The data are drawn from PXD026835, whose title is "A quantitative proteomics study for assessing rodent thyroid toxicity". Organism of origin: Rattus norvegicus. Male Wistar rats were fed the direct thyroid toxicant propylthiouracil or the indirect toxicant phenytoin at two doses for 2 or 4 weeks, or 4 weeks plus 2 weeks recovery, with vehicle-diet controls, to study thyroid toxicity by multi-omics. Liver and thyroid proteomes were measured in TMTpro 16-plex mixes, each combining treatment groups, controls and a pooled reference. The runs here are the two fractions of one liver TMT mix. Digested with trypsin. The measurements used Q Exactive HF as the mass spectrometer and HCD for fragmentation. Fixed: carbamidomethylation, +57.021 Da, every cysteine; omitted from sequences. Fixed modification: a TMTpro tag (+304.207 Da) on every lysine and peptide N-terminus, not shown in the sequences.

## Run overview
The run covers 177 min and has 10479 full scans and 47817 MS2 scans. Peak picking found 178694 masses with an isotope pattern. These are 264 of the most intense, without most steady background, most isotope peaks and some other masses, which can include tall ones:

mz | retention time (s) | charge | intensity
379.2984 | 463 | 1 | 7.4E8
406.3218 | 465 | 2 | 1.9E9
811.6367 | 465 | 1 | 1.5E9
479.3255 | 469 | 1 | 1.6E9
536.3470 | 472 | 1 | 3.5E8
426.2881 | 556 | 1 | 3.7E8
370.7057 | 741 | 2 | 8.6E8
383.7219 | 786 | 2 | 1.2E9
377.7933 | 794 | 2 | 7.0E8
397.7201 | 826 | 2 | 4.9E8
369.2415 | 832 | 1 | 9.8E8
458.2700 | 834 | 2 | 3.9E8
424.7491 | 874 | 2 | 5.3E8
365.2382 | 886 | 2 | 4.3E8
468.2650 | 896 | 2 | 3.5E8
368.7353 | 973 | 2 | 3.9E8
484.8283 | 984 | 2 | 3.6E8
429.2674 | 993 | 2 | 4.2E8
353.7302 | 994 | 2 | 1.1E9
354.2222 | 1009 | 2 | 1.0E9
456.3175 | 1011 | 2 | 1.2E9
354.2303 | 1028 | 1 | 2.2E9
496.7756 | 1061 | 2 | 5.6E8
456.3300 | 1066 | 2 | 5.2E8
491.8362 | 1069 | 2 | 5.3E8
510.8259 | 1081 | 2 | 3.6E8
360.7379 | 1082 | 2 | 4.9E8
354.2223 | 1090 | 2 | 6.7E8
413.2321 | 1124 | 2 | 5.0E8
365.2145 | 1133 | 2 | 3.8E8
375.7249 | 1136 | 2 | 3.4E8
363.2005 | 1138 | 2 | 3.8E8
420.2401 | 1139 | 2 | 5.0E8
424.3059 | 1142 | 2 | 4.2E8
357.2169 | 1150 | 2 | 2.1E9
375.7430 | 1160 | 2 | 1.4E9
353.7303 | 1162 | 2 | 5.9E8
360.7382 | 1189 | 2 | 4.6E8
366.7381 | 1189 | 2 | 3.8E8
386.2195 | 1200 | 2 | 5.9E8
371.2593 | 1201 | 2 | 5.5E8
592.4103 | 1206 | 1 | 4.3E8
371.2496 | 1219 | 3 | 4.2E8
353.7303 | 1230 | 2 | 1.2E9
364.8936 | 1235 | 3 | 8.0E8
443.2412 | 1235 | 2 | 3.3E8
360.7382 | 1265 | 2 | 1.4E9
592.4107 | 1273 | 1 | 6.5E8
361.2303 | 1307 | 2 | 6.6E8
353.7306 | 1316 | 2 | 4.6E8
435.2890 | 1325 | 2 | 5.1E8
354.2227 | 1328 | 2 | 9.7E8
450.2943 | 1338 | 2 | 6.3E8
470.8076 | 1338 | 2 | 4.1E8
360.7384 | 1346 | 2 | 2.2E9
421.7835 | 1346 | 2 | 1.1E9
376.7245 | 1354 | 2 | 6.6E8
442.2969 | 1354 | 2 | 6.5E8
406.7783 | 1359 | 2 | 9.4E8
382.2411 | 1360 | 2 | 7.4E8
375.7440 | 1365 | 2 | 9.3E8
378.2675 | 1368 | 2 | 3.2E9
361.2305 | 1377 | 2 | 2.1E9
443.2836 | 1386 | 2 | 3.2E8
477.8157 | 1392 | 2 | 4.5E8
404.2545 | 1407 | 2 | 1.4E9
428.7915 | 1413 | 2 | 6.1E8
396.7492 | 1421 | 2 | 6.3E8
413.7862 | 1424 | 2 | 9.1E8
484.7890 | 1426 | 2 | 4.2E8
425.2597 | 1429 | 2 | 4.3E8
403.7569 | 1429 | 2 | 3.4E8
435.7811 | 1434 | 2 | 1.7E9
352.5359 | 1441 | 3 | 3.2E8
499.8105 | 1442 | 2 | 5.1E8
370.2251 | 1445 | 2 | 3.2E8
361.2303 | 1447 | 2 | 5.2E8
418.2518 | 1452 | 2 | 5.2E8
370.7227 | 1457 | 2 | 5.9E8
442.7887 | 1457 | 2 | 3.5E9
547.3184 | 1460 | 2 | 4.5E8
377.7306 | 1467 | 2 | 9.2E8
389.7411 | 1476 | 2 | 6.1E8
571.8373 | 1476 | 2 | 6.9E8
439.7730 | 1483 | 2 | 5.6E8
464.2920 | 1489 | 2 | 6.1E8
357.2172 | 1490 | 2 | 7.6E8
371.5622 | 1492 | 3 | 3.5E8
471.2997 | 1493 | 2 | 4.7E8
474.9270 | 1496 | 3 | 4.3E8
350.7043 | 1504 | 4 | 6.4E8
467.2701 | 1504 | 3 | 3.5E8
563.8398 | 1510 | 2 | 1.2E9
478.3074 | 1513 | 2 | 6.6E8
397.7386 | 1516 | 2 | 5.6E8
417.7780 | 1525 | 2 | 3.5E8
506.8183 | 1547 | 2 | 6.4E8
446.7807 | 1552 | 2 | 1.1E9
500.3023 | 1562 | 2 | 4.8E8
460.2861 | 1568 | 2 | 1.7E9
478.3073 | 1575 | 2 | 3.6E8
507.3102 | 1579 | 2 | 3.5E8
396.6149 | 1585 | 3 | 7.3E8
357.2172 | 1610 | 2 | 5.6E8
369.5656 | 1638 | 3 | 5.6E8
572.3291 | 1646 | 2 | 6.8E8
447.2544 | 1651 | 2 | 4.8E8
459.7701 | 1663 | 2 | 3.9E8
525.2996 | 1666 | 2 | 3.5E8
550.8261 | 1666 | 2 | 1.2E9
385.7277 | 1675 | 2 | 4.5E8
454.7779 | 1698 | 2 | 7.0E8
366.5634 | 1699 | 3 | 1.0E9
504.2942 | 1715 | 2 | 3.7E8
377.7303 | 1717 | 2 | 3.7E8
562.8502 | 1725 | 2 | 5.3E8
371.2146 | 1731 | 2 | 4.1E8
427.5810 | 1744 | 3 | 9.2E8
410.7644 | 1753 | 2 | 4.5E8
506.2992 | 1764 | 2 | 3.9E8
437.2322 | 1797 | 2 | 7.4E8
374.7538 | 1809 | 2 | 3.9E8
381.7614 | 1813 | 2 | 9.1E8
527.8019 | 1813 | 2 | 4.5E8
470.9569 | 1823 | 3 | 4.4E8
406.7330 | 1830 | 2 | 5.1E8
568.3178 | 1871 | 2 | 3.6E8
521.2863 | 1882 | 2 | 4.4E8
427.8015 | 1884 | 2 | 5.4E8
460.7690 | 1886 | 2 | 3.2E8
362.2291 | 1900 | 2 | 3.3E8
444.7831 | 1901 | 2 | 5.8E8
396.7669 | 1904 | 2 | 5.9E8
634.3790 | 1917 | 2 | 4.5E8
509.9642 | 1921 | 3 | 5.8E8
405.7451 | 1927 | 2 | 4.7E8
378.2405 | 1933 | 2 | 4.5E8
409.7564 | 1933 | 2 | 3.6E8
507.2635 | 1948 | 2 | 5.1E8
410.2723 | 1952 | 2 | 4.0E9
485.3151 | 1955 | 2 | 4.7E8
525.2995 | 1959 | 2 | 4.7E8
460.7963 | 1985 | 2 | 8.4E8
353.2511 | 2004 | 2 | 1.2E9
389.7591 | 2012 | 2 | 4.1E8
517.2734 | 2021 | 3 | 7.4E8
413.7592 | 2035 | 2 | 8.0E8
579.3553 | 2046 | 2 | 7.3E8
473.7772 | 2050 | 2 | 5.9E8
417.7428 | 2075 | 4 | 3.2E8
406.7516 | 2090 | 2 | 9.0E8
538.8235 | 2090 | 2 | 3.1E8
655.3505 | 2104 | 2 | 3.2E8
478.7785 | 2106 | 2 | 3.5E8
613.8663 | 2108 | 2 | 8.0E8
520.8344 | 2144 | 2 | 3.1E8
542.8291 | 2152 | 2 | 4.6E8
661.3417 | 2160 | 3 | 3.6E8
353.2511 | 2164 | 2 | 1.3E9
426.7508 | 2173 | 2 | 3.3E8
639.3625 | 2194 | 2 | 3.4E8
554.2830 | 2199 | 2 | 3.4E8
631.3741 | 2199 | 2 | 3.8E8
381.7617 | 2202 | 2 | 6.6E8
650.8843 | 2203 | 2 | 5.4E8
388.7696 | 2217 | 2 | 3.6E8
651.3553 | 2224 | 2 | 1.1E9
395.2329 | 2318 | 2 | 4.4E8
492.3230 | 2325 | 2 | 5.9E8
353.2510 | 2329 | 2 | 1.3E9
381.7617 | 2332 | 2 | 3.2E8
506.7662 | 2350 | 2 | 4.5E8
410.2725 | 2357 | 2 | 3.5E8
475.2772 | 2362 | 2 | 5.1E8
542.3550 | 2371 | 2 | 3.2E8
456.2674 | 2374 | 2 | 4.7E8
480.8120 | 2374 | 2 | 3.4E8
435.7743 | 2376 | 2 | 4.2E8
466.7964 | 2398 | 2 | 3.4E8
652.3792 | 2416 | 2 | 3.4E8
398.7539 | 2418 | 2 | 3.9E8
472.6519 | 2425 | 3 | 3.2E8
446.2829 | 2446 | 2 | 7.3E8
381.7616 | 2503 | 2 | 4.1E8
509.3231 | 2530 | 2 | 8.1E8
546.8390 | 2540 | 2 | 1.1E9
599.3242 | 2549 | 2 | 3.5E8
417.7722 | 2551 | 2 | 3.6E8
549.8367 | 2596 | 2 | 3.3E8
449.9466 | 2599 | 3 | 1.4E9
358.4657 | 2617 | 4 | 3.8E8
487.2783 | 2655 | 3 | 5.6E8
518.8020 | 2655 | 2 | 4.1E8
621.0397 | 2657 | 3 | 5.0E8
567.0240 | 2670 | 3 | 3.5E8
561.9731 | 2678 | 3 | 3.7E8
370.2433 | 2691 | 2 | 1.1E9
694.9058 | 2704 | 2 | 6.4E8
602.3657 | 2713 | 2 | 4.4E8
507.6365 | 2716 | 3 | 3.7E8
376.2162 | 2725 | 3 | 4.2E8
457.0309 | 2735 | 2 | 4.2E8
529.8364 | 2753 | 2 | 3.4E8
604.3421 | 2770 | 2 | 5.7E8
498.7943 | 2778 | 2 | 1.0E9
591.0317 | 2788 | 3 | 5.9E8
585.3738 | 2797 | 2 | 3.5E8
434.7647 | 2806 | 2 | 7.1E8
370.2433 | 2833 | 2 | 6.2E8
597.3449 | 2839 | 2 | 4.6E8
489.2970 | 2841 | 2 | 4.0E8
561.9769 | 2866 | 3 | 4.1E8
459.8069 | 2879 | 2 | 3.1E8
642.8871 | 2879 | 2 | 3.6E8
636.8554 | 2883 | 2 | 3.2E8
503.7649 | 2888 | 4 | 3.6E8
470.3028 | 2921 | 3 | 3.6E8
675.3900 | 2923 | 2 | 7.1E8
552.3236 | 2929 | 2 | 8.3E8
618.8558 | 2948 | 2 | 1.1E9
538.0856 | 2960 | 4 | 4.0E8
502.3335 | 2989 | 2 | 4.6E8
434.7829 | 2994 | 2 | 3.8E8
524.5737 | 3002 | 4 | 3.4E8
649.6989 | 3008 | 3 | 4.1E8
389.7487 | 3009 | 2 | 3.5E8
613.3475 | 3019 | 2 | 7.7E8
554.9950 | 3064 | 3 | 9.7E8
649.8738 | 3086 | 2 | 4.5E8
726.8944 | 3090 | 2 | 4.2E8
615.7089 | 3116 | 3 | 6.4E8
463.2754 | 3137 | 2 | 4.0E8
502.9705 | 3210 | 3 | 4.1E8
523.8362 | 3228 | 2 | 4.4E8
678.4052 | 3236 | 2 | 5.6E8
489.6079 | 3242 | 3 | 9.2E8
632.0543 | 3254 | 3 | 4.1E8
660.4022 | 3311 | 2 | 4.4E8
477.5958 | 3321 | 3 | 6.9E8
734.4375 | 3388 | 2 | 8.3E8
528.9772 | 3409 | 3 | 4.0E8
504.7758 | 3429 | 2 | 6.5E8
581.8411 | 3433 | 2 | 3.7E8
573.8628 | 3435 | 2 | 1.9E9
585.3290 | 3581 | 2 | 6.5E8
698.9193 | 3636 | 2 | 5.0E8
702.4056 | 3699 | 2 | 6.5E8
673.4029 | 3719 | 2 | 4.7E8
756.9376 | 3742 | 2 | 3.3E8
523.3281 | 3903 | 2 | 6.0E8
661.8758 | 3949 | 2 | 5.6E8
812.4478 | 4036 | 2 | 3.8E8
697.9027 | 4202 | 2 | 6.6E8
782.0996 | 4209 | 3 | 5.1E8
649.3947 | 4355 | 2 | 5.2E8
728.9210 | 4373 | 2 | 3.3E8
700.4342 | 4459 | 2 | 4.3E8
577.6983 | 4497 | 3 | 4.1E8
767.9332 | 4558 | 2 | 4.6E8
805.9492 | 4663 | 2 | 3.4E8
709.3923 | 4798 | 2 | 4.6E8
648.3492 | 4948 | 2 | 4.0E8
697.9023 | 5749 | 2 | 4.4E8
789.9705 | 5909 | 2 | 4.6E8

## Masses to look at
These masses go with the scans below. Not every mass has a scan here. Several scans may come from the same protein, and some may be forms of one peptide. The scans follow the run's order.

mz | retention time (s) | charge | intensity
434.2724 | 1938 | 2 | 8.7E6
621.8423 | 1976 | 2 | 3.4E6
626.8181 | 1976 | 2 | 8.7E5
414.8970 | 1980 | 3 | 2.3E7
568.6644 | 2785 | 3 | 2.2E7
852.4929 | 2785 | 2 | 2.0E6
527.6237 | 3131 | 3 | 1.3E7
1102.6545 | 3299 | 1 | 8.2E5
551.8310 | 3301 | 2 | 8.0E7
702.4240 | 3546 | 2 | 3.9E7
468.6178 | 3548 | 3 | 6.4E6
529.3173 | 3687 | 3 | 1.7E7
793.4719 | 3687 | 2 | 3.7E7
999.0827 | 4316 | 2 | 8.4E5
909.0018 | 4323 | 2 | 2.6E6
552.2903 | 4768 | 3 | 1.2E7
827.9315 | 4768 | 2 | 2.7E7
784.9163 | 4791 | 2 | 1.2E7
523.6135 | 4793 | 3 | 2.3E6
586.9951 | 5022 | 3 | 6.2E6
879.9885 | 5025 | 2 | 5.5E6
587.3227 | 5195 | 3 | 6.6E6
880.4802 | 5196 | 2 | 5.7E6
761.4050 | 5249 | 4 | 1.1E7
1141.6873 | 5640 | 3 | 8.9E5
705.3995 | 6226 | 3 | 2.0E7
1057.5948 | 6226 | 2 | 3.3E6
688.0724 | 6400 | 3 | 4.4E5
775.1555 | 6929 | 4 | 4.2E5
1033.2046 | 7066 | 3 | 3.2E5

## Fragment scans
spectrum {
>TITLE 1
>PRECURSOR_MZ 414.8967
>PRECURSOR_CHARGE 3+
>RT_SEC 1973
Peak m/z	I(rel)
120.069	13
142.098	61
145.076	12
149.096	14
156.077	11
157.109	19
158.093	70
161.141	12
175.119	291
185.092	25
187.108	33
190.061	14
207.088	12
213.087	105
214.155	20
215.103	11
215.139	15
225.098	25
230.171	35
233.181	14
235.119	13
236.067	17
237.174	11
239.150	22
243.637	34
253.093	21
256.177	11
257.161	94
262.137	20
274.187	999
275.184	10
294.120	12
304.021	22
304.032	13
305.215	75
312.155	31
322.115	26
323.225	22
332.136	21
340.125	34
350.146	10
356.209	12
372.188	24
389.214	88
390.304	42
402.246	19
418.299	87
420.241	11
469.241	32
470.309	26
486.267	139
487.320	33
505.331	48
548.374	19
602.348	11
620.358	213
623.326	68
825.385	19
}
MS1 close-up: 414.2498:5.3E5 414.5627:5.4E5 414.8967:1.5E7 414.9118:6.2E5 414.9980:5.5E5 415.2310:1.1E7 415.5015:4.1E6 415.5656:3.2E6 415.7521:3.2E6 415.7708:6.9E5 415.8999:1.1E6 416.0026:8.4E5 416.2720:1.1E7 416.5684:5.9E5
Fragment ions:
- y1 +R, 175.119
- y2 +V, 274.187
- y3 +D, 389.214
- y4 +P, 486.267
- y4++, 243.637
- y5 +H, 623.326
- y7 +SD, 825.385
- b1 +L, 418.299
- b2 +S, 505.331
- b3 +D, 620.358
- y1-H2O, 157.109
- y1-NH3, 158.093
- y2-H2O, 256.177
- y2-NH3, 257.161
- y3-NH3, 372.188
- y4-NH3, 469.241
- b2-H2O, 487.320
- b3-H2O, 602.348
- a1, 390.304
- internal PD-CO, 185.092
- internal DV-CO, 187.108
- internal PD, 213.087
- internal DV, 215.103
- internal DH-CO, 225.098
- internal HP, 235.119
- internal DH, 253.093
- internal PDV, 312.155
- internal SDH-H2O, 322.115
- internal SDH, 340.125
- internal DHP, 350.146
- whole tag, 305.215
Match: LSDHPDVR
Match confidence: high

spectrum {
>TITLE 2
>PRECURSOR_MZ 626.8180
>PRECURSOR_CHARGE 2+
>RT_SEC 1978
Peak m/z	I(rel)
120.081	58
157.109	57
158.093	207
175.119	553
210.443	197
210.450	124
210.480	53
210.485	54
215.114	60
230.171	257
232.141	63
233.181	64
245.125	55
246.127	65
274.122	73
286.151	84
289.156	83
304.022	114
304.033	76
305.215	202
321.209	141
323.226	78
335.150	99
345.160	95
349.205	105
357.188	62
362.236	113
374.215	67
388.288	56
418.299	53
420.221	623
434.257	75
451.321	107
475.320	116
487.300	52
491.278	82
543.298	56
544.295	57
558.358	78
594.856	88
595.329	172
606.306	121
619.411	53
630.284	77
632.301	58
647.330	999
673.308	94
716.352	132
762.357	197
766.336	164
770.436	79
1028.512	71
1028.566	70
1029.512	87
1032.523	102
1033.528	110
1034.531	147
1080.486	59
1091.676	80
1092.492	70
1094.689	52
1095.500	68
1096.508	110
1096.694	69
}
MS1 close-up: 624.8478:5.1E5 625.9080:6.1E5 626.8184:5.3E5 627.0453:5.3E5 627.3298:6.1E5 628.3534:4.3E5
Fragment ions:
- y1 +R, 175.119
- y2 +G, 232.141
- y4 +AA, 374.215
- y5 +I, 487.300
- y6 +C, 647.330
- y7 +N[+0.9840], 762.357
- b1 +G, 362.236
- b2 +E, 491.278
- b3 +N[+0.9840], 606.306
- b4 +C, 766.336
- y1-H2O, 157.109
- y1-NH3, 158.093
- y2-NH3, 215.114
- y3-NH3, 286.151
- y4-NH3, 357.188
- internal CIA, 345.160
- whole tag, 305.215
Match: GEN[+0.9840]CIAAGR
Match confidence: high

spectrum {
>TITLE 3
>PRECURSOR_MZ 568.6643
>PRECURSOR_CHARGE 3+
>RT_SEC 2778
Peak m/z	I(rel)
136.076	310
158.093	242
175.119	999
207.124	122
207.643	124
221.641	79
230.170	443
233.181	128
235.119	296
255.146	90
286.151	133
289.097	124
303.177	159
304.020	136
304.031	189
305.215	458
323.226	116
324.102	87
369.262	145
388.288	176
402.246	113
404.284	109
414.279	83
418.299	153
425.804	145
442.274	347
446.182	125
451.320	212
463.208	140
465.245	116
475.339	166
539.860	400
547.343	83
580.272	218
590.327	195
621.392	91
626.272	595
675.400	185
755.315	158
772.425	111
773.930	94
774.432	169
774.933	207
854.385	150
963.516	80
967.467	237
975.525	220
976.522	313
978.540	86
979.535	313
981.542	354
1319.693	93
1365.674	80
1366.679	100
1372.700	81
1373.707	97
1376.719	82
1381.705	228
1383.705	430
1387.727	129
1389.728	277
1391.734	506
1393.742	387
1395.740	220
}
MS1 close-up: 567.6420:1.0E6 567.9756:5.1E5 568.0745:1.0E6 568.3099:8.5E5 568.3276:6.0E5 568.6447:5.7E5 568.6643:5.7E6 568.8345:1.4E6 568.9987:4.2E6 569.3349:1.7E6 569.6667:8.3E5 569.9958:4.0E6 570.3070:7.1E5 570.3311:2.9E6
Fragment ions:
- y1 +R, 175.119
- y2 +Q, 303.177
- y3 +C, 463.208
- y4 +Y, 626.272
- y5 +E, 755.315
- y6 +V, 854.385
- y7 +L, 967.467
- b1++ +K, 369.262
- b2++ +L, 425.804
- b3++ +V, 475.339
- b4++ +E, 539.860
- b5++ +Y, 621.392
- y1-NH3, 158.093
- y2-NH3, 286.151
- y3-NH3, 446.182
- Imm-Y, 136.076
- whole tag, 305.215
Match: KLVEYCQR
Match confidence: high

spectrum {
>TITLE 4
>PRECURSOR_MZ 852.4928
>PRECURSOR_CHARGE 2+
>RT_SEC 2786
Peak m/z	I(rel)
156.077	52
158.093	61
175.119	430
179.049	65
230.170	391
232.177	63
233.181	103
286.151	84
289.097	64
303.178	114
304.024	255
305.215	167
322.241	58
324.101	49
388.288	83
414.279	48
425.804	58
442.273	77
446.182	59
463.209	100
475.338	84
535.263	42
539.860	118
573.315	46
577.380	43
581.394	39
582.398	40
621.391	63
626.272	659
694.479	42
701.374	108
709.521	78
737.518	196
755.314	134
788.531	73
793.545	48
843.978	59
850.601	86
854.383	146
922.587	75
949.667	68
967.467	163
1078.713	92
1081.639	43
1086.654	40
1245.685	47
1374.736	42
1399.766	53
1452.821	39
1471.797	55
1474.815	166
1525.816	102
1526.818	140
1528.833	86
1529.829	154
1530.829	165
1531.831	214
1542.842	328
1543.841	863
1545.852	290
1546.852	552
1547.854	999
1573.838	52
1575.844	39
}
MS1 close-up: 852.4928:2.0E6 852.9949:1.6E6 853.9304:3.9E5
Same neutral mass as scan 3, in a different charge state and at about the same time. The peaks in common include that scan's b5++, y1, y2, y3, y4, y5, y6 and y7.
Fragment ions:
- y1 +R, 175.119
- y2 +Q, 303.178
- y3 +C, 463.209
- y4 +Y, 626.272
- y5 +E, 755.314
- y6 +V, 854.383
- y7 +L, 967.467
- b1 +K, 737.518
- b2 +L, 850.601
- b3 +V, 949.667
- b4 +E, 1078.713
- b4++, 539.860
- b5++ +Y, 621.391
- y1-NH3, 158.093
- y2-NH3, 286.151
- y3-NH3, 446.182
- a1, 709.521
- precursor-NH3++, 843.978
- whole tag, 305.215
Match: KLVEYCQR
Match confidence: high

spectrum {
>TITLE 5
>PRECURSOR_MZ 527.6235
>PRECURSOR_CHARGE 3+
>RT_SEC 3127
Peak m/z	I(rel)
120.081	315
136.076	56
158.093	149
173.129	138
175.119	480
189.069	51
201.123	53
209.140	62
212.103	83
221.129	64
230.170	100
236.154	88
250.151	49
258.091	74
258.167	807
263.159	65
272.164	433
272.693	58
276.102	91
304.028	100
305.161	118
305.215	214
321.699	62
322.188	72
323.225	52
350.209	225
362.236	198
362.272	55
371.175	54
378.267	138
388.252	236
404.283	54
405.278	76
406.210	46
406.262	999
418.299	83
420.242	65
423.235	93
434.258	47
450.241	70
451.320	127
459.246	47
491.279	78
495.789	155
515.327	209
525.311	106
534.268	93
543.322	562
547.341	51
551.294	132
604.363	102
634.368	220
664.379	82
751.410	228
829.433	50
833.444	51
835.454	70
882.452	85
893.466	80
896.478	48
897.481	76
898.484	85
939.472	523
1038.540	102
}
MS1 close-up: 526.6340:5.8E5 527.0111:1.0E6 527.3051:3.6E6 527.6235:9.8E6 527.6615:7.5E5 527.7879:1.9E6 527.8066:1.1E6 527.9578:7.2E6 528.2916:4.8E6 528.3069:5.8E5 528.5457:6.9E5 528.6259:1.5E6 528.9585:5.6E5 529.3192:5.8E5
Fragment ions:
- y1 +R, 175.119
- y2 +F, 322.188
- y3 +T, 423.235
- y4 +Q, 551.294
- y5 +I, 664.379
- y6 +S, 751.410
- y7 +M, 882.452
- y8 +G, 939.472
- y9 +V, 1038.540
- b1 +T, 406.262
- b2 +H, 543.322
- b2++, 272.164
- b3++ +V, 321.699
- b4++ +G, 350.209
- b6++ +MS, 459.246
- y1-NH3, 158.093
- y2-NH3, 305.161
- y3-NH3, 406.210
- y4-NH3, 534.268
- b2-H2O, 525.311
- b2-H2O++, 263.159
- b6-H2O++, 450.241
- a1, 378.267
- a2, 515.327
- internal SI-CO, 173.129
- internal GM, 189.069
- internal SI, 201.123
- internal GMS-H2O, 258.091
- internal GMS, 276.102
- Imm-F, 120.081
- whole tag, 305.215
Match: THVGMSIQTFR
Match confidence: high

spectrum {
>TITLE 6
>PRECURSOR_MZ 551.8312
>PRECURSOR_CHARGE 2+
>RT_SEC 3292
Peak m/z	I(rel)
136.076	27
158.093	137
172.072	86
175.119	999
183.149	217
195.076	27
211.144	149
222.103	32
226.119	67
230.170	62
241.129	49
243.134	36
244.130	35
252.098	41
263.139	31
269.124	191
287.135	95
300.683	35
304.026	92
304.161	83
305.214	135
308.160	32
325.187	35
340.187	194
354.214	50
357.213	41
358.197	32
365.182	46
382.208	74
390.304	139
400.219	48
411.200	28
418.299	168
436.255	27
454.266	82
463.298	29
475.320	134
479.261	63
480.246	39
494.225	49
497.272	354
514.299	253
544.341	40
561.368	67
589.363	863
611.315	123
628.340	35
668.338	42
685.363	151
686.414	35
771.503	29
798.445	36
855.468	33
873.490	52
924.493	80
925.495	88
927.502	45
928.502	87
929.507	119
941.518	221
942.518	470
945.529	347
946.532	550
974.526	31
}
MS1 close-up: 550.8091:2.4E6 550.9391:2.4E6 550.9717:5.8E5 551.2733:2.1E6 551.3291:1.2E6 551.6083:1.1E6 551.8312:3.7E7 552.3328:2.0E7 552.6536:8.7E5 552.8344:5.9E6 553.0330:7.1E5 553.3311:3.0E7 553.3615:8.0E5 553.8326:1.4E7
Fragment ions:
- y1 +R, 175.119
- y2 +E, 304.161
- y4 +PL, 514.299
- y5 +N, 628.340
- y6 +G, 685.363
- b1 +I, 418.299
- b2 +G, 475.320
- b3 +N, 589.363
- b4 +P, 686.414
- y1-NH3, 158.093
- y2-NH3, 287.135
- y3-NH3, 400.219
- y4-NH3, 497.272
- y5-NH3, 611.315
- y6-NH3, 668.338
- a1, 390.304
- a3, 561.368
- internal GN, 172.072
- internal PL-CO, 183.149
- internal PL, 211.144
- internal LE, 243.134
- internal GNP, 269.124
- internal NPL, 325.187
- internal PLE, 340.187
- internal GNPL, 382.208
- whole tag, 305.214
Match: IGNPLER
Match confidence: high

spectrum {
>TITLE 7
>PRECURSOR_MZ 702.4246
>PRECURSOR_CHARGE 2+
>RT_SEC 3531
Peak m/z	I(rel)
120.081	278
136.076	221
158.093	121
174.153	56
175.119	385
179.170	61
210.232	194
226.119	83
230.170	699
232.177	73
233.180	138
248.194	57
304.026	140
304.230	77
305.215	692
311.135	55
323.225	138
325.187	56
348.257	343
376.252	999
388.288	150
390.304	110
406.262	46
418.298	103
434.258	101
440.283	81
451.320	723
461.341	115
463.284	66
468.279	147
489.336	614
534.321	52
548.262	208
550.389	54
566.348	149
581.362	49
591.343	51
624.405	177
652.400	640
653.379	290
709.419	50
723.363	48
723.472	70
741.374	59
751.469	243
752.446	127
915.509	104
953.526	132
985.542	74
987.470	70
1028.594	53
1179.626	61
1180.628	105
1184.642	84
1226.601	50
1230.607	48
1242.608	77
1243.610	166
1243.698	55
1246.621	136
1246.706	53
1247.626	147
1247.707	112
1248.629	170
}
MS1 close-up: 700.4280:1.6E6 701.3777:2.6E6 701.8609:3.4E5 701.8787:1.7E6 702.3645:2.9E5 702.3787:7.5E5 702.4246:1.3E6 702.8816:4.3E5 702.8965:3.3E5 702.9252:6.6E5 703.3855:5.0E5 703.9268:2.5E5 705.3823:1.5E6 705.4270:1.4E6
Fragment ions:
- y1 +K, 451.320
- y2 +D, 566.348
- y3 +S, 653.379
- y4 +V, 752.446
- y5 +Y, 915.509
- y6 +L, 1028.594
- b1 +A, 376.252
- b2 +L, 489.336
- b3 +Y, 652.400
- b4 +V, 751.469
- b6 +SD, 953.526
- a1, 348.257
- a2, 461.341
- a3, 624.405
- a4, 723.472
- Imm-Y, 136.076
- whole tag, 305.215
Match: ALYVSDK
Match confidence: high

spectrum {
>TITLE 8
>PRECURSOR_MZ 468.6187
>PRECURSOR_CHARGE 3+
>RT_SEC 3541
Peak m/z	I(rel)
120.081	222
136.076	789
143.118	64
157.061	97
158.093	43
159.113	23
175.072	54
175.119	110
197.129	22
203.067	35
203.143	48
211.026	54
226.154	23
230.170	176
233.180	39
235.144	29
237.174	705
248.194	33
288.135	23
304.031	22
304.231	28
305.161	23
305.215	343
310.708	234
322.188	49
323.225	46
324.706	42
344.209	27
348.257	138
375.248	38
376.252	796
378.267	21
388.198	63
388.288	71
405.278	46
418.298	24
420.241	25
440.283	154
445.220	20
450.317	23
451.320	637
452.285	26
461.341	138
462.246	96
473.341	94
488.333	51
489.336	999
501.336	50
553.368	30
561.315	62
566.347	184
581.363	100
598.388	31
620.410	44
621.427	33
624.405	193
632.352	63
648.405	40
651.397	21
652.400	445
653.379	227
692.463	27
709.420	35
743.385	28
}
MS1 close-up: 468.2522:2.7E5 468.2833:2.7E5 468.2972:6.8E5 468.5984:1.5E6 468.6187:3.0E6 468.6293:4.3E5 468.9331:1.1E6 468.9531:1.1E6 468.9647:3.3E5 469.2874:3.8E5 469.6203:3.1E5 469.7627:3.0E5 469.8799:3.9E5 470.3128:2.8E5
Same neutral mass as scan 7, in a different charge state and at about the same time. Recurring here: that scan's b1, b2, b3, y1, y2 and y3.
Fragment ions:
- y1 +K, 451.320
- y2 +D, 566.347
- y3 +S, 653.379
- b1 +A, 376.252
- b2 +L, 489.336
- b3 +Y, 652.400
- a1, 348.257
- a2, 461.341
- a3, 624.405
- internal SD-CO, 175.072
- internal SD, 203.067
- Imm-Y, 136.076
- whole tag, 305.215
Match: ALYVSDK
Match confidence: high

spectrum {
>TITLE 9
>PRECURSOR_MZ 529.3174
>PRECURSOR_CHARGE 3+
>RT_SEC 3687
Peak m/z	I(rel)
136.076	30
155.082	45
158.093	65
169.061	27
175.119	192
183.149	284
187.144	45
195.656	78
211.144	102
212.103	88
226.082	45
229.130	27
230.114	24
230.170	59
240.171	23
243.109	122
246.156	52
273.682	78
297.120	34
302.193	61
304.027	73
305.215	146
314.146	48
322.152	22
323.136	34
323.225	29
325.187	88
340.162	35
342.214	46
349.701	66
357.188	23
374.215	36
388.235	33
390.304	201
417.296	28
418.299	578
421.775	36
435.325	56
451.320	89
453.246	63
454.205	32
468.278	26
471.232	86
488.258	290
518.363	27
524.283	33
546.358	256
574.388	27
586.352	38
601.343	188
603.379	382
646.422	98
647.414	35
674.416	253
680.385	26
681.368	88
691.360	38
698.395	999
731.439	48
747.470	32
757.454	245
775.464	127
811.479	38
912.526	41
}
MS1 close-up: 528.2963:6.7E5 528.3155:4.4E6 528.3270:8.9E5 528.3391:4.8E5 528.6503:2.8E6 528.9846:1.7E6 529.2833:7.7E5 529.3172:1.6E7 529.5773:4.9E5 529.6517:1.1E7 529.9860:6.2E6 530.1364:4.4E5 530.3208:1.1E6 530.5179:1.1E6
Fragment ions:
- y1 +R, 175.119
- y2 +A, 246.156
- y3 +Q, 374.215
- y4 +N, 488.258
- y5 +I, 601.343
- y6 +P, 698.395
- y6++, 349.701
- y7 +I, 811.479
- y8 +T, 912.526
- b1 +I, 418.299
- b2 +Q, 546.358
- b3 +G, 603.379
- b4 +A, 674.416
- b5 +T, 775.464
- y1-NH3, 158.093
- y2-NH3, 229.130
- y3-NH3, 357.188
- y4-NH3, 471.232
- y6-NH3, 681.368
- b3-NH3, 586.352
- b5-H2O, 757.454
- a1, 390.304
- a2, 518.363
- a4, 646.422
- a5, 747.470
- internal IP-CO, 183.149
- internal IP, 211.144
- internal GAT-H2O, 212.103
- internal GAT, 230.114
- internal NQ, 243.109
- internal NQA, 314.146
- internal PIN, 325.187
- internal PINQ, 453.246
- internal PINQA, 524.283
- whole tag, 305.215
Match: IQGATIPINQAR
Match confidence: high

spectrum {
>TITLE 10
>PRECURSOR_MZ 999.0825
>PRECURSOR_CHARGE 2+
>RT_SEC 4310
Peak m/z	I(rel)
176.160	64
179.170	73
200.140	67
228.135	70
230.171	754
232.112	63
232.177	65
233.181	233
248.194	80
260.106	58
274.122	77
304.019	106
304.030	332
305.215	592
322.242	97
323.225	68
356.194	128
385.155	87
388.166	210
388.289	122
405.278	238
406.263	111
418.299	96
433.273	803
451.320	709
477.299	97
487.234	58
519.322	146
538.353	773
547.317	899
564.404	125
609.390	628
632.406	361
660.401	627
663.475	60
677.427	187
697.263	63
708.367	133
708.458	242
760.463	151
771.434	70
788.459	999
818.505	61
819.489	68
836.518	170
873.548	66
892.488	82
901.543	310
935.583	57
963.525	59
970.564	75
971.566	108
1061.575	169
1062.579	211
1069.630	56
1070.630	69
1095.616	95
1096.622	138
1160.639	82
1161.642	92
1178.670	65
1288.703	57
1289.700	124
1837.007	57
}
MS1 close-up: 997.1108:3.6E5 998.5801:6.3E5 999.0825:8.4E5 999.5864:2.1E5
Fragment ions:
- y1 +K, 451.320
- y2 +S, 538.353
- y3 +A, 609.390
- y4 +V, 708.458
- y5 +Q, 836.518
- y6 +V, 935.583
- y7 +C, 1095.616
- b1 +Q, 433.273
- b2 +N, 547.317
- b3 +L, 660.401
- b4 +Q, 788.459
- b5 +I, 901.543
- b6 +C, 1061.575
- b7 +V, 1160.639
- b8 +Q, 1288.703
- y5-H2O, 818.505
- y5-NH3, 819.489
- b4-NH3, 771.434
- a1, 405.278
- a2, 519.322
- a3, 632.406
- a4, 760.463
- a5, 873.548
- internal NL-CO, 200.140
- internal NL, 228.135
- internal CV-CO, 232.112
- internal CV, 260.106
- internal IC, 274.122
- internal NLQ, 356.194
- internal CVQ, 388.166
- internal CVQV, 487.234
- whole tag, 305.215
- b6 iso1, 1062.579
- y7 iso1, 1096.622
- b7 iso1, 1161.642
- b8 iso1, 1289.700
Match: QNLQICVQVASK as its M+1 isotope
Match confidence: fairly high

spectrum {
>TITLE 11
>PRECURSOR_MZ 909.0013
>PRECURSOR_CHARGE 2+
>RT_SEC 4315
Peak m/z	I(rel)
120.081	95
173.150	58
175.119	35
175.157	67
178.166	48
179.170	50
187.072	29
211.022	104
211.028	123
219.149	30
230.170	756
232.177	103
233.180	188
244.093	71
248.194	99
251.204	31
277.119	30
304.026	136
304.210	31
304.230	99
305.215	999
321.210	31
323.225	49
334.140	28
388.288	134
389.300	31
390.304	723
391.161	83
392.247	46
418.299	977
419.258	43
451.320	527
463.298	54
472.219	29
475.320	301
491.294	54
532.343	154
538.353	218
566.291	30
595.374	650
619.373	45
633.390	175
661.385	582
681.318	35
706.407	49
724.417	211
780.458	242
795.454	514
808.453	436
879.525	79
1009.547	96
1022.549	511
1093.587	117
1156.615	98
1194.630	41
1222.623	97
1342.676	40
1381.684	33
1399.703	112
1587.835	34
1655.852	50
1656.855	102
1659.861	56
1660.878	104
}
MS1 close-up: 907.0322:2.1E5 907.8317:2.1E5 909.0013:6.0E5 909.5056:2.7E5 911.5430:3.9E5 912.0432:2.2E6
Fragment ions:
- y1 +K, 451.320
- y2 +S, 538.353
- y3 +G, 595.374
- y4 +E, 724.417
- y5 +A, 795.454
- y7 +VD, 1009.547
- y8 +F, 1156.615
- y10 +GE, 1342.676
- y11 +G, 1399.703
- b1 +I, 418.299
- b2 +G, 475.320
- b3 +G, 532.343
- b4 +E, 661.385
- b5 +F, 808.453
- b7 +VD, 1022.549
- b8 +A, 1093.587
- b9 +E, 1222.623
- y4-H2O, 706.407
- y11-H2O, 1381.684
- a1, 390.304
- a4, 633.390
- a5, 780.458
- a9, 1194.630
- internal GE, 187.072
- internal GGE, 244.093
- internal EF, 277.119
- internal GEF, 334.140
- internal GGEF, 391.161
- Imm-F, 120.081
- whole tag, 305.215
Match: IGGEFVDAEGSK
Match confidence: high

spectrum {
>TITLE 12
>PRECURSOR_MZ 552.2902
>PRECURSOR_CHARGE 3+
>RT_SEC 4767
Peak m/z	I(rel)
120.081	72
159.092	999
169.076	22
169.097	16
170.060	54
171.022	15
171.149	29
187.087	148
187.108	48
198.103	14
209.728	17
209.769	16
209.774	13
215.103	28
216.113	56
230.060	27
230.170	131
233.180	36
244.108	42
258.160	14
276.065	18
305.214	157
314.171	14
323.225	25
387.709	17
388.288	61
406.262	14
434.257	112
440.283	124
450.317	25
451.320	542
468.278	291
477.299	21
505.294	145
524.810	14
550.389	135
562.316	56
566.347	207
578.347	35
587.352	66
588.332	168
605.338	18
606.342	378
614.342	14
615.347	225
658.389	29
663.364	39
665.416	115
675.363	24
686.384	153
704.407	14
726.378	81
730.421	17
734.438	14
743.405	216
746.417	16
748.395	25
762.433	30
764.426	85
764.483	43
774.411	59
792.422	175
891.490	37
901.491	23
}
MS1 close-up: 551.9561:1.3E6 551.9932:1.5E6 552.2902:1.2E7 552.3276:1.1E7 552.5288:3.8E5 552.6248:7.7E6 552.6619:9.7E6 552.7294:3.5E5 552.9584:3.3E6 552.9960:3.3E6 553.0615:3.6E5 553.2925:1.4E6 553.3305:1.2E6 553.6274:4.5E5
Fragment ions:
- y1 +K, 451.320
- y2 +D, 566.347
- y3 +C, 726.378
- b1 +Y, 468.278
- b2 +F, 615.347
- b3 +A, 686.384
- b4 +G, 743.405
- a1, 440.283
- a2, 587.352
- a3, 658.389
- internal GW-CO, 216.113
- internal GW, 244.108
- internal CD, 276.065
- Imm-F, 120.081
- Imm-W, 159.092
- whole tag, 305.214
Match: YFAGWCDK
Match confidence: high
Likely co-fragmented peptide: EATWVVDVK, charge 3, m/z 552.33; its peaks: b2 505.294, y2 550.389, b3 606.342, y3 665.416, y4 764.483, b4 792.422, b5 891.490

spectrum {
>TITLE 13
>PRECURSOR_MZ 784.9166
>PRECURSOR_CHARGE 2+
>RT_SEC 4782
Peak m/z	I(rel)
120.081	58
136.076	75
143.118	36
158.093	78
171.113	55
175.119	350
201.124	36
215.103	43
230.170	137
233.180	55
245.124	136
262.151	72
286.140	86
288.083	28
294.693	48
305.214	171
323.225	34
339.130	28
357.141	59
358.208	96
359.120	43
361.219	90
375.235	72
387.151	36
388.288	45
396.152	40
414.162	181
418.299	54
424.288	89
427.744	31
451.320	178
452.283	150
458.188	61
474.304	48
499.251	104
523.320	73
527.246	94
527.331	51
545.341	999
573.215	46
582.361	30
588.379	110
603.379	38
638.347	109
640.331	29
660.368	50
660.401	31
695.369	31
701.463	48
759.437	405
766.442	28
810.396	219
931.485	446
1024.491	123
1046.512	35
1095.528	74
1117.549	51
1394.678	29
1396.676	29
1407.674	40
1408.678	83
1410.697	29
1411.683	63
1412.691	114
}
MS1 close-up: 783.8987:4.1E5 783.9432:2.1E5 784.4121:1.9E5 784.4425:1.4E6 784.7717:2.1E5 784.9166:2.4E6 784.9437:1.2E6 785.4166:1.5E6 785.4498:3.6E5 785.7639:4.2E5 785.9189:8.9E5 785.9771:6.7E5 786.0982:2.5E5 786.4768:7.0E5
Fragment ions:
- y1 +R, 175.119
- y2 +S, 262.151
- y3 +L, 375.235
- y4 +V, 474.304
- y5 +A, 545.341
- y6 +D, 660.368
- y7 +V, 759.437
- y9 +GD, 931.485
- y10 +D, 1046.512
- y11 +A, 1117.549
- b1 +F, 452.283
- b2 +A, 523.320
- b3 +D, 638.347
- b4 +G, 695.369
- b5 +D, 810.396
- b7 +VD, 1024.491
- b8 +A, 1095.528
- y1-NH3, 158.093
- y2-NH3, 245.124
- y3-NH3, 358.208
- y5-H2O, 527.331
- a1, 424.288
- internal AV-CO, 143.118
- internal AV, 171.113
- internal LS, 201.124
- internal DV, 215.103
- internal VDA, 286.140
- internal DGD, 288.083
- internal ADGD, 359.120
- internal DGDV, 387.151
- Imm-F, 120.081
- whole tag, 305.214
Match: FADGDVDAVLSR
Match confidence: high

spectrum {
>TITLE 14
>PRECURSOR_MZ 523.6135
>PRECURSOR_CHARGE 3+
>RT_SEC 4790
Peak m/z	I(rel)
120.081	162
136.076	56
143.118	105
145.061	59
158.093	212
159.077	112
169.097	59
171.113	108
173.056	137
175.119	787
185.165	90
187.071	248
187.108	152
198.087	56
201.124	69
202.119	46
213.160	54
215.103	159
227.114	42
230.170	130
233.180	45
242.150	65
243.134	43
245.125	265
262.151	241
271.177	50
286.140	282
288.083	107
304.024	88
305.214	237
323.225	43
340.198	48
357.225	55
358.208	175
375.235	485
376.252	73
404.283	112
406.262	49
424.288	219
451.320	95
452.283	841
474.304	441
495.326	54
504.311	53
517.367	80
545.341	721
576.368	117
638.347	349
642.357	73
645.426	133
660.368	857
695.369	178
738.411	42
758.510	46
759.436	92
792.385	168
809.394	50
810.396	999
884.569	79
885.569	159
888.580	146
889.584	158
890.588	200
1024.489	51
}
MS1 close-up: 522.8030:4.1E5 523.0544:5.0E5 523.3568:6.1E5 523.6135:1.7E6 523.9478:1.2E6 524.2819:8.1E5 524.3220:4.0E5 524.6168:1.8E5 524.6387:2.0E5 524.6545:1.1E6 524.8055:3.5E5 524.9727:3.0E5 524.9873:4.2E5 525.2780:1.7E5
Same neutral mass as scan 13, at another charge and at about the same time. Shared peaks include scan 13's b7, y1, y2, y3, y4, y5, y6 and y7.
Fragment ions:
- y1 +R, 175.119
- y2 +S, 262.151
- y3 +L, 375.235
- y4 +V, 474.304
- y5 +A, 545.341
- y6 +D, 660.368
- y7 +V, 759.436
- b1 +F, 452.283
- b3 +AD, 638.347
- b4 +G, 695.369
- b5 +D, 810.396
- b7 +VD, 1024.489
- y1-NH3, 158.093
- y2-NH3, 245.125
- y3-H2O, 357.225
- y3-NH3, 358.208
- y6-H2O, 642.357
- b5-H2O, 792.385
- a1, 424.288
- a2, 495.326
- internal AV-CO, 143.118
- internal DG-CO, 145.061
- internal AD-CO, 159.077
- internal AV, 171.113
- internal DG, 173.056
- internal VL-CO, 185.165
- internal AD, 187.071
- internal DV-CO, 187.108
- internal LS, 201.124
- internal VL, 213.160
- internal DV, 215.103
- internal VDA, 286.140
- internal DGD, 288.083
- Imm-F, 120.081
- whole tag, 305.214
Match: FADGDVDAVLSR
Match confidence: high

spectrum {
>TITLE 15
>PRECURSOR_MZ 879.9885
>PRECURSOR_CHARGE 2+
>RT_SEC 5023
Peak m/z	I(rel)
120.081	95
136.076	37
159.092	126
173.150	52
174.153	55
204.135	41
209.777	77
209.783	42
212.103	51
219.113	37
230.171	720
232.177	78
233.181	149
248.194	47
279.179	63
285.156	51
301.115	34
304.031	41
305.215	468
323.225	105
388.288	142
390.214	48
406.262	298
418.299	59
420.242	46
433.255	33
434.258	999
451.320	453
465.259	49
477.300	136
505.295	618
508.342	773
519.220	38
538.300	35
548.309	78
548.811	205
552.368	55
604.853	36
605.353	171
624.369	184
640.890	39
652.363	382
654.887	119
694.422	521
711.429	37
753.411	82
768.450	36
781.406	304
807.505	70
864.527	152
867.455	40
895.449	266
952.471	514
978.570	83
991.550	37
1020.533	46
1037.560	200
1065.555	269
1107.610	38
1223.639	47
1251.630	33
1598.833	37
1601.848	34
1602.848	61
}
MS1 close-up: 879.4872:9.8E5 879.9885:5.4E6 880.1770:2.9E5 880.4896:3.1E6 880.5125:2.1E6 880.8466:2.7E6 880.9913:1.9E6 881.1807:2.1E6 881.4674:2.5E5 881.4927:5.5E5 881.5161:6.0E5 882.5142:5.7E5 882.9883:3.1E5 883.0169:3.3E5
Fragment ions:
- y1 +K, 451.320
- y2 +G, 508.342
- y3 +W, 694.422
- y4 +L, 807.505
- y5 +G, 864.527
- y6 +N, 978.570
- y7 +E, 1107.610
- b1 +E, 434.258
- b2 +A, 505.295
- b3 +F, 652.363
- b4 +E, 781.406
- b5 +N, 895.449
- b6 +G, 952.471
- b7 +L, 1065.555
- b8 +W, 1251.630
- a1, 406.262
- a2, 477.300
- a3, 624.369
- a4, 753.411
- a5, 867.455
- a7, 1037.560
- a8, 1223.639
- internal AF, 219.113
- internal NGL, 285.156
- internal ENG, 301.115
- Imm-F, 120.081
- Imm-W, 159.092
- whole tag, 305.215
Match: EAFENGLWGK
Match confidence: high

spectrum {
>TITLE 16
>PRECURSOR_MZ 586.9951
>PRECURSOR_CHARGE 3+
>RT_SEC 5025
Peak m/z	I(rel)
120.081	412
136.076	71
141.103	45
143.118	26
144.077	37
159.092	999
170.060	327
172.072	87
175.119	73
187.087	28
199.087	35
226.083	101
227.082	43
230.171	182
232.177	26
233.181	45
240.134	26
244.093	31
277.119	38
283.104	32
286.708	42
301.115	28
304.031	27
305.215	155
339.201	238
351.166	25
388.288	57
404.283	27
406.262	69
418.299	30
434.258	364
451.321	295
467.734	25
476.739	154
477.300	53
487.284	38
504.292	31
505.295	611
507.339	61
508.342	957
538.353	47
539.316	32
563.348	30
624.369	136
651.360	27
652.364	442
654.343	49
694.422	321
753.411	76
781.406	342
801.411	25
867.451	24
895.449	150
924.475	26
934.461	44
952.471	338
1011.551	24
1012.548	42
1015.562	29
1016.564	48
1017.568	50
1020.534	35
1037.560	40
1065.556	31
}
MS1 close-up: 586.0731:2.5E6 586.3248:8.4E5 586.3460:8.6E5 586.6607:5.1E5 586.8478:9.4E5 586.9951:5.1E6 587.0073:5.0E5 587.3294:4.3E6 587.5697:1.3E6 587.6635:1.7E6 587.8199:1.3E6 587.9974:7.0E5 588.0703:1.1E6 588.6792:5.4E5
Same neutral mass as scan 15, in a different charge state and at about the same time. The peaks in common include that scan's b3, b4, b5, b6, b7, y1, y2 and y3.
Fragment ions:
- y1 +K, 451.321
- y2 +G, 508.342
- y3 +W, 694.422
- b1 +E, 434.258
- b2 +A, 505.295
- b3 +F, 652.364
- b4 +E, 781.406
- b5 +N, 895.449
- b6 +G, 952.471
- b7 +L, 1065.556
- y3-NH3++, 339.201
- b2-H2O, 487.284
- b6-H2O, 934.461
- a1, 406.262
- a2, 477.300
- a3, 624.369
- a4, 753.411
- a5, 867.451
- a6, 924.475
- a7, 1037.560
- internal NG-CO, 144.077
- internal NG, 172.072
- internal EN-H2O, 226.083
- internal EN, 244.093
- internal FE, 277.119
- internal ENG-H2O, 283.104
- internal ENG, 301.115
- Imm-F, 120.081
- Imm-W, 159.092
- whole tag, 305.215
Match: EAFENGLWGK
Match confidence: high

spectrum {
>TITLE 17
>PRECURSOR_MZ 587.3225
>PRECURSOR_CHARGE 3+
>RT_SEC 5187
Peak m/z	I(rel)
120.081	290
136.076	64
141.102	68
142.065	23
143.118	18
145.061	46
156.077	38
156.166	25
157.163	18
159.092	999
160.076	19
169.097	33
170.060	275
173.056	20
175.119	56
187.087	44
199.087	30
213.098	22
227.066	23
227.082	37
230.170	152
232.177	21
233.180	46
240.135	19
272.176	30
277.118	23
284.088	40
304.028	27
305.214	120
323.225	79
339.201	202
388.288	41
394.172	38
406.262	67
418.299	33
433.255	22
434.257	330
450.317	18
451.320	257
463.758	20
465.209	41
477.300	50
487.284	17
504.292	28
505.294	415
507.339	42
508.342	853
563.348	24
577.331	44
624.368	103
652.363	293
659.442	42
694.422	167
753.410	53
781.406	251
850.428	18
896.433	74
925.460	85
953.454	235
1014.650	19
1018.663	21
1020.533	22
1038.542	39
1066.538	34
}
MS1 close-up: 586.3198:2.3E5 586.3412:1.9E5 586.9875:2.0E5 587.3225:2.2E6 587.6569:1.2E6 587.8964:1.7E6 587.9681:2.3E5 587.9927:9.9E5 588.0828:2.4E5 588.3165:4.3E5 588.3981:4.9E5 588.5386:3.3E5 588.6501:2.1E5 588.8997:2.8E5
Relative to scan 16, the neutral mass is about 0.98 Da heavier. The peaks in common include scan 16's b1, b2, b3, b4, y1, y2 and y3. Shifted by that mass: that scan's b5 to 896.433, b6 to 953.454, b7 to 1066.538.
Fragment ions:
- y1 +K, 451.320
- y2 +G, 508.342
- y3 +W, 694.422
- b1 +E, 434.257
- b2 +A, 505.294
- b3 +F, 652.363
- b4 +E, 781.406
- b5 +N[+0.9840], 896.433
- b6 +G, 953.454
- b7 +L, 1066.538
- y3-NH3++, 339.201
- b2-H2O, 487.284
- a1, 406.262
- a2, 477.300
- a3, 624.368
- a4, 753.410
- a6, 925.460
- a7, 1038.542
- internal N[+0.9840]G-CO, 145.061
- internal N[+0.9840]G, 173.056
- internal FE, 277.118
- Imm-F, 120.081
- Imm-W, 159.092
- whole tag, 305.214
Match: EAFEN[+0.9840]GLWGK
Match confidence: high

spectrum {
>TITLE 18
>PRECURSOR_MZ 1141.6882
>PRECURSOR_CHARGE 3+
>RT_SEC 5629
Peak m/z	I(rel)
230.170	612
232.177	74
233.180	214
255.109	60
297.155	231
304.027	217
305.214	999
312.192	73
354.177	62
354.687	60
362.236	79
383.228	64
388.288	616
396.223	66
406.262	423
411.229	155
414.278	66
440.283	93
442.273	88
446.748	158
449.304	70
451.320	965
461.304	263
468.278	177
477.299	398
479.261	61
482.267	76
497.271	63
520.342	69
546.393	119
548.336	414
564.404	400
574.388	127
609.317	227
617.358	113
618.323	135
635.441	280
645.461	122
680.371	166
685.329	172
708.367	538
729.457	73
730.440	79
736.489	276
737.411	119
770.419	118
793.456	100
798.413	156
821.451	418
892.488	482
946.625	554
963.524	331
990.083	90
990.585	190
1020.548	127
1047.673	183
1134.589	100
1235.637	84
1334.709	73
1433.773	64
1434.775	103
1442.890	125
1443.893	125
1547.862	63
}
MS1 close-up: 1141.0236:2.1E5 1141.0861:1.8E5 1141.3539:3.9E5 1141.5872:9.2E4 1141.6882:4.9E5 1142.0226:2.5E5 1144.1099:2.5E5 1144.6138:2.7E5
Fragment ions:
- y1 +K, 451.320
- y2 +L, 564.404
- y3 +A, 635.441
- y4 +T, 736.489
- y6 +PL, 946.625
- y7 +T, 1047.673
- y11, 1442.890
- b1 +T, 406.262
- b2 +A, 477.299
- b3 +A, 548.336
- b4 +C, 708.367
- b5 +L, 821.451
- b6 +A, 892.488
- b7 +A, 963.524
- b8 +G, 1020.548
- b9 +N, 1134.589
- b10 +T, 1235.637
- b11 +V, 1334.709
- b12 +V, 1433.773
- b14++ +IK, 990.083
- y2-H2O, 546.393
- a2, 449.304
- a3, 520.342
- a4, 680.371
- a5, 793.456
- internal PAQ, 297.155
- internal TPL, 312.192
- internal PLTA, 383.228
- internal PAQV, 396.223
- internal PAQVT, 497.271
- internal VIK, 645.461
- internal KPAQ, 729.457
- whole tag, 305.214
- b14++ iso1, 990.585
- b12 iso1, 1434.775
- y11 iso1, 1443.893
Match: TAACLAAGNTVVIKPAQVTPLTALK as its M+2 isotope
Match confidence: high

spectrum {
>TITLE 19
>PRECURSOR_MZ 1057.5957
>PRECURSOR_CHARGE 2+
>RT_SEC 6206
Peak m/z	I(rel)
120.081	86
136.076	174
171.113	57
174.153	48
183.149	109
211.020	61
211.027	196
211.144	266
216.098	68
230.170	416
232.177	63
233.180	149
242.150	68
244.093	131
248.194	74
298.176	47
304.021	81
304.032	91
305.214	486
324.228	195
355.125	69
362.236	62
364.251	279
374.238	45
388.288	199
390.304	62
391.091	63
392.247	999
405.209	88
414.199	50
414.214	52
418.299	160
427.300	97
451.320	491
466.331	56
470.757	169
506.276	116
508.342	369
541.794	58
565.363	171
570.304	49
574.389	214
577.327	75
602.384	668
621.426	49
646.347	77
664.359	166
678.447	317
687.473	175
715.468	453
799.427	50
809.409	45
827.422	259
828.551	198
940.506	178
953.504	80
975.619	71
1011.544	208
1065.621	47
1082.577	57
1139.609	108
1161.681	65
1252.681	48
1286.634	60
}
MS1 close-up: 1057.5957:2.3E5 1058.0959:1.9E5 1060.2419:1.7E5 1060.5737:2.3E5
Fragment ions:
- y1 +K, 451.320
- y2 +N, 565.363
- y3 +L, 678.447
- y5 +CD, 953.504
- y8 +FAD, 1286.634
- b1 +S, 392.247
- b3 +PL, 602.384
- b4 +I, 715.468
- b5 +I, 828.551
- b6 +F, 975.619
- b8 +AD, 1161.681
- a1, 364.251
- a3, 574.389
- a4, 687.473
- internal PL-CO, 183.149
- internal PL, 211.144
- internal PLI, 324.228
- internal DCD, 391.091
- Imm-F, 120.081
- whole tag, 305.214
Match: SPLIIFADCDLNK
Match confidence: high

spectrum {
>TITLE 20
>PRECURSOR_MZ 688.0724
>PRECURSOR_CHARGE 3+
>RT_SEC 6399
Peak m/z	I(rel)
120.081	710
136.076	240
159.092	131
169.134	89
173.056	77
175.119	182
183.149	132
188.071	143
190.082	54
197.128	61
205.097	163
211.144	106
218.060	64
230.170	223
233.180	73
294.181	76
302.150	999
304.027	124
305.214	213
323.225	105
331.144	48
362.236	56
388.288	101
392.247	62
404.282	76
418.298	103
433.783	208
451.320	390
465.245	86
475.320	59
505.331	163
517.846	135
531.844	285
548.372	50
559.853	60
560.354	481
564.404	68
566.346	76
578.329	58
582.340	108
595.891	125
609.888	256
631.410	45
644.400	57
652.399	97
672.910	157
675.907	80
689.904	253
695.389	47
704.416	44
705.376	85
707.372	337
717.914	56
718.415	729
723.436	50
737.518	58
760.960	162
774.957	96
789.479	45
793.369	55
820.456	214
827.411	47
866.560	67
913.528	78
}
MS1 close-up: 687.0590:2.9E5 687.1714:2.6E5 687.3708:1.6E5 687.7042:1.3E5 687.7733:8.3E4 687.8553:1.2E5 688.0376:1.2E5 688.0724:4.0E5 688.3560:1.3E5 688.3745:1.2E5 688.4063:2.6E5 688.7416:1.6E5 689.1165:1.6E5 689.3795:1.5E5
Fragment ions:
- y1 +W, 205.097
- y2 +P, 302.150
- b1 +K, 737.518
- b2 +E, 866.560
- b2++, 433.783
- b4++ +PV, 531.844
- b5++ +G, 560.354
- b6++ +V, 609.888
- b7++ +C, 689.904
- b8++ +G, 718.415
- b9++ +I, 774.957
- internal CGI, 331.144
- Imm-W, 159.092
- whole tag, 305.214
Match: KEPVGVCGIVIPW
Match confidence: high

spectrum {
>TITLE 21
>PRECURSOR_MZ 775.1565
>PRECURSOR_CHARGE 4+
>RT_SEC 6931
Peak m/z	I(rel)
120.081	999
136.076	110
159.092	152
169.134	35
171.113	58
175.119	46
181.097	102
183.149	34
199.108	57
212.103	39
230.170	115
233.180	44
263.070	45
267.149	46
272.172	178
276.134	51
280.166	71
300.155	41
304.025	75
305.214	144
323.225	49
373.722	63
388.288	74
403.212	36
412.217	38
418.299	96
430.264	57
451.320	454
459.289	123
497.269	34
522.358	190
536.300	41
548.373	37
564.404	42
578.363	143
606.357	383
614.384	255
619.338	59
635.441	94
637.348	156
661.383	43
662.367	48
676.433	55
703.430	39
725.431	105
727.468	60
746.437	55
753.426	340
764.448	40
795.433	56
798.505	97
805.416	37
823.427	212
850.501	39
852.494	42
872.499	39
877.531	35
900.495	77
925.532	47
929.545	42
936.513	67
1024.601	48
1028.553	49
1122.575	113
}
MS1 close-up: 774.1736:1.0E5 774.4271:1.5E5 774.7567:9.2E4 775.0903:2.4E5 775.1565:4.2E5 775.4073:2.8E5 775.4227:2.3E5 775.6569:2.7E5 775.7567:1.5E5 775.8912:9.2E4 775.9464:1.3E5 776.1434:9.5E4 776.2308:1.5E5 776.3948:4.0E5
Fragment ions:
- y1 +K, 451.320
- y2 +A, 522.358
- y3 +I, 635.441
- y4 +Y, 798.505
- y5 +M, 929.545
- b2 +PG, 459.289
- b3 +F, 606.357
- b4 +F, 753.426
- b5 +F, 900.495
- b6 +Q, 1028.553
- a3, 578.363
- a4, 725.431
- a5, 872.499
- internal PT-CO, 171.113
- internal PT-H2O, 181.097
- internal PT, 199.108
- internal FQ, 276.134
- Imm-F, 120.081
- Imm-Y, 136.076
- whole tag, 305.214
Match: PGFFFQPTVFTDVEDHMYIAK
Match confidence: high

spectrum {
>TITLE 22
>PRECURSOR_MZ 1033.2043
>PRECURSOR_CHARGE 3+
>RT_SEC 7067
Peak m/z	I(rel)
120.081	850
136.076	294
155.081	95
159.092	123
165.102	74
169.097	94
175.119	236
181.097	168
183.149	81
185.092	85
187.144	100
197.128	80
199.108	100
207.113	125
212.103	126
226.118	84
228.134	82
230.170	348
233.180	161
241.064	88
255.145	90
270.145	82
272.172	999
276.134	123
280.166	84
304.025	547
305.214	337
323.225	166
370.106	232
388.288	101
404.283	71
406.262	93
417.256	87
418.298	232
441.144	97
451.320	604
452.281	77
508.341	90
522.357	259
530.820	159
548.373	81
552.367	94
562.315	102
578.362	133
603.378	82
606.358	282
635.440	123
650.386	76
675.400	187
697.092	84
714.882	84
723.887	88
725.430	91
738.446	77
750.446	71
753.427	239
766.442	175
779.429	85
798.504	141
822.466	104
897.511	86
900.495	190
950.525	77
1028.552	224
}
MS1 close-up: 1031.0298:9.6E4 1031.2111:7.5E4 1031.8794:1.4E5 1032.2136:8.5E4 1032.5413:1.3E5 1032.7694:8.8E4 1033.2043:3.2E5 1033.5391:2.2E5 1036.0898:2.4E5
Same neutral mass as scan 21, at another charge, but 2 min later. Shared peaks include that scan's b3, b4, b5, b6, y1, y2, y3 and y4.
Fragment ions:
- y1 +K, 451.320
- y2 +A, 522.357
- y3 +I, 635.440
- y4 +Y, 798.504
- b3 +PGF, 606.358
- b4 +F, 753.427
- b5 +F, 900.495
- b6 +Q, 1028.552
- a3, 578.362
- a4, 725.430
- Imm-F, 120.081
- Imm-Y, 136.076
- whole tag, 305.214
Match: PGFFFQPTVFTDVEDHMYIAK
Match confidence: fairly high

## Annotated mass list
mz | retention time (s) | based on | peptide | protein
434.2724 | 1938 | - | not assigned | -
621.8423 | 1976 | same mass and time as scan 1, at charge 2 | LSDHPDVR | Aldh1l1
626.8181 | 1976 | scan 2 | GEN[+0.9840]CIAAGR | Aldh1l1
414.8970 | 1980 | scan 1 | LSDHPDVR | Aldh1l1
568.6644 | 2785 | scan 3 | KLVEYCQR | Aldh1l1
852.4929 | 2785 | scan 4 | KLVEYCQR | Aldh1l1
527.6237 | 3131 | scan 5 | THVGMSIQTFR | Aldh1l1
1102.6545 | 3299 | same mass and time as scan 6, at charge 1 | IGNPLER | Aldh1l1
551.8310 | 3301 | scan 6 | IGNPLER | Aldh1l1
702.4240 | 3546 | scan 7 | ALYVSDK | Aldh1l1
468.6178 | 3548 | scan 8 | ALYVSDK | Aldh1l1
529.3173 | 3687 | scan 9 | IQGATIPINQAR | Aldh1l1
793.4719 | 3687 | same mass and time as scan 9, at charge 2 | IQGATIPINQAR | Aldh1l1
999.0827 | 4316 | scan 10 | QNLQICVQVASK as its M+1 isotope | -
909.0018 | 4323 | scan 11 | IGGEFVDAEGSK | Aldh1l1
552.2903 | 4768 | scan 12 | YFAGWCDK | Aldh1l1
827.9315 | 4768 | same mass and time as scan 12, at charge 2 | YFAGWCDK | Aldh1l1
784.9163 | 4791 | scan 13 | FADGDVDAVLSR | Aldh1l1
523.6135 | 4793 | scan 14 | FADGDVDAVLSR | Aldh1l1
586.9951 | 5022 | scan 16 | EAFENGLWGK | Aldh1l1
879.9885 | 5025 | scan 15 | EAFENGLWGK | Aldh1l1
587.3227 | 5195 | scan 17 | EAFEN[+0.9840]GLWGK | Aldh1l1
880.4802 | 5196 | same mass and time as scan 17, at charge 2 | EAFEN[+0.9840]GLWGK | Aldh1l1
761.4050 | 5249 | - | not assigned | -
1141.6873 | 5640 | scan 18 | TAACLAAGNTVVIKPAQVTPLTALK as its M+2 isotope | Aldh1l1
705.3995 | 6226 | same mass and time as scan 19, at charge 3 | SPLIIFADCDLNK | Aldh1l1
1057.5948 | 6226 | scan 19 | SPLIIFADCDLNK | Aldh1l1
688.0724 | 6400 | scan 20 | KEPVGVCGIVIPW | Aldh1l1
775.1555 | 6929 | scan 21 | PGFFFQPTVFTDVEDHMYIAK | Aldh1l1
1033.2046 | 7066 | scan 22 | PGFFFQPTVFTDVEDHMYIAK | Aldh1l1

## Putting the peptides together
- Scans 1, 2, 3, 4, 5, 6, 7, 8, 9, 11, 12, 13, 14, 15, 16, 17, 18, 19, 20, 21 and 22: 15 peptides of Cytosolic 10-formyltetrahydrofolate dehydrogenase (Aldh1l1, P28037). These scans cover residues 426-437, 470-479, 521-551, 561-573, 584-608, 637-644, 678-690, 704-712, 736-742, 757-764, 782-802, 815-826 and 846-852 of its 902 residues.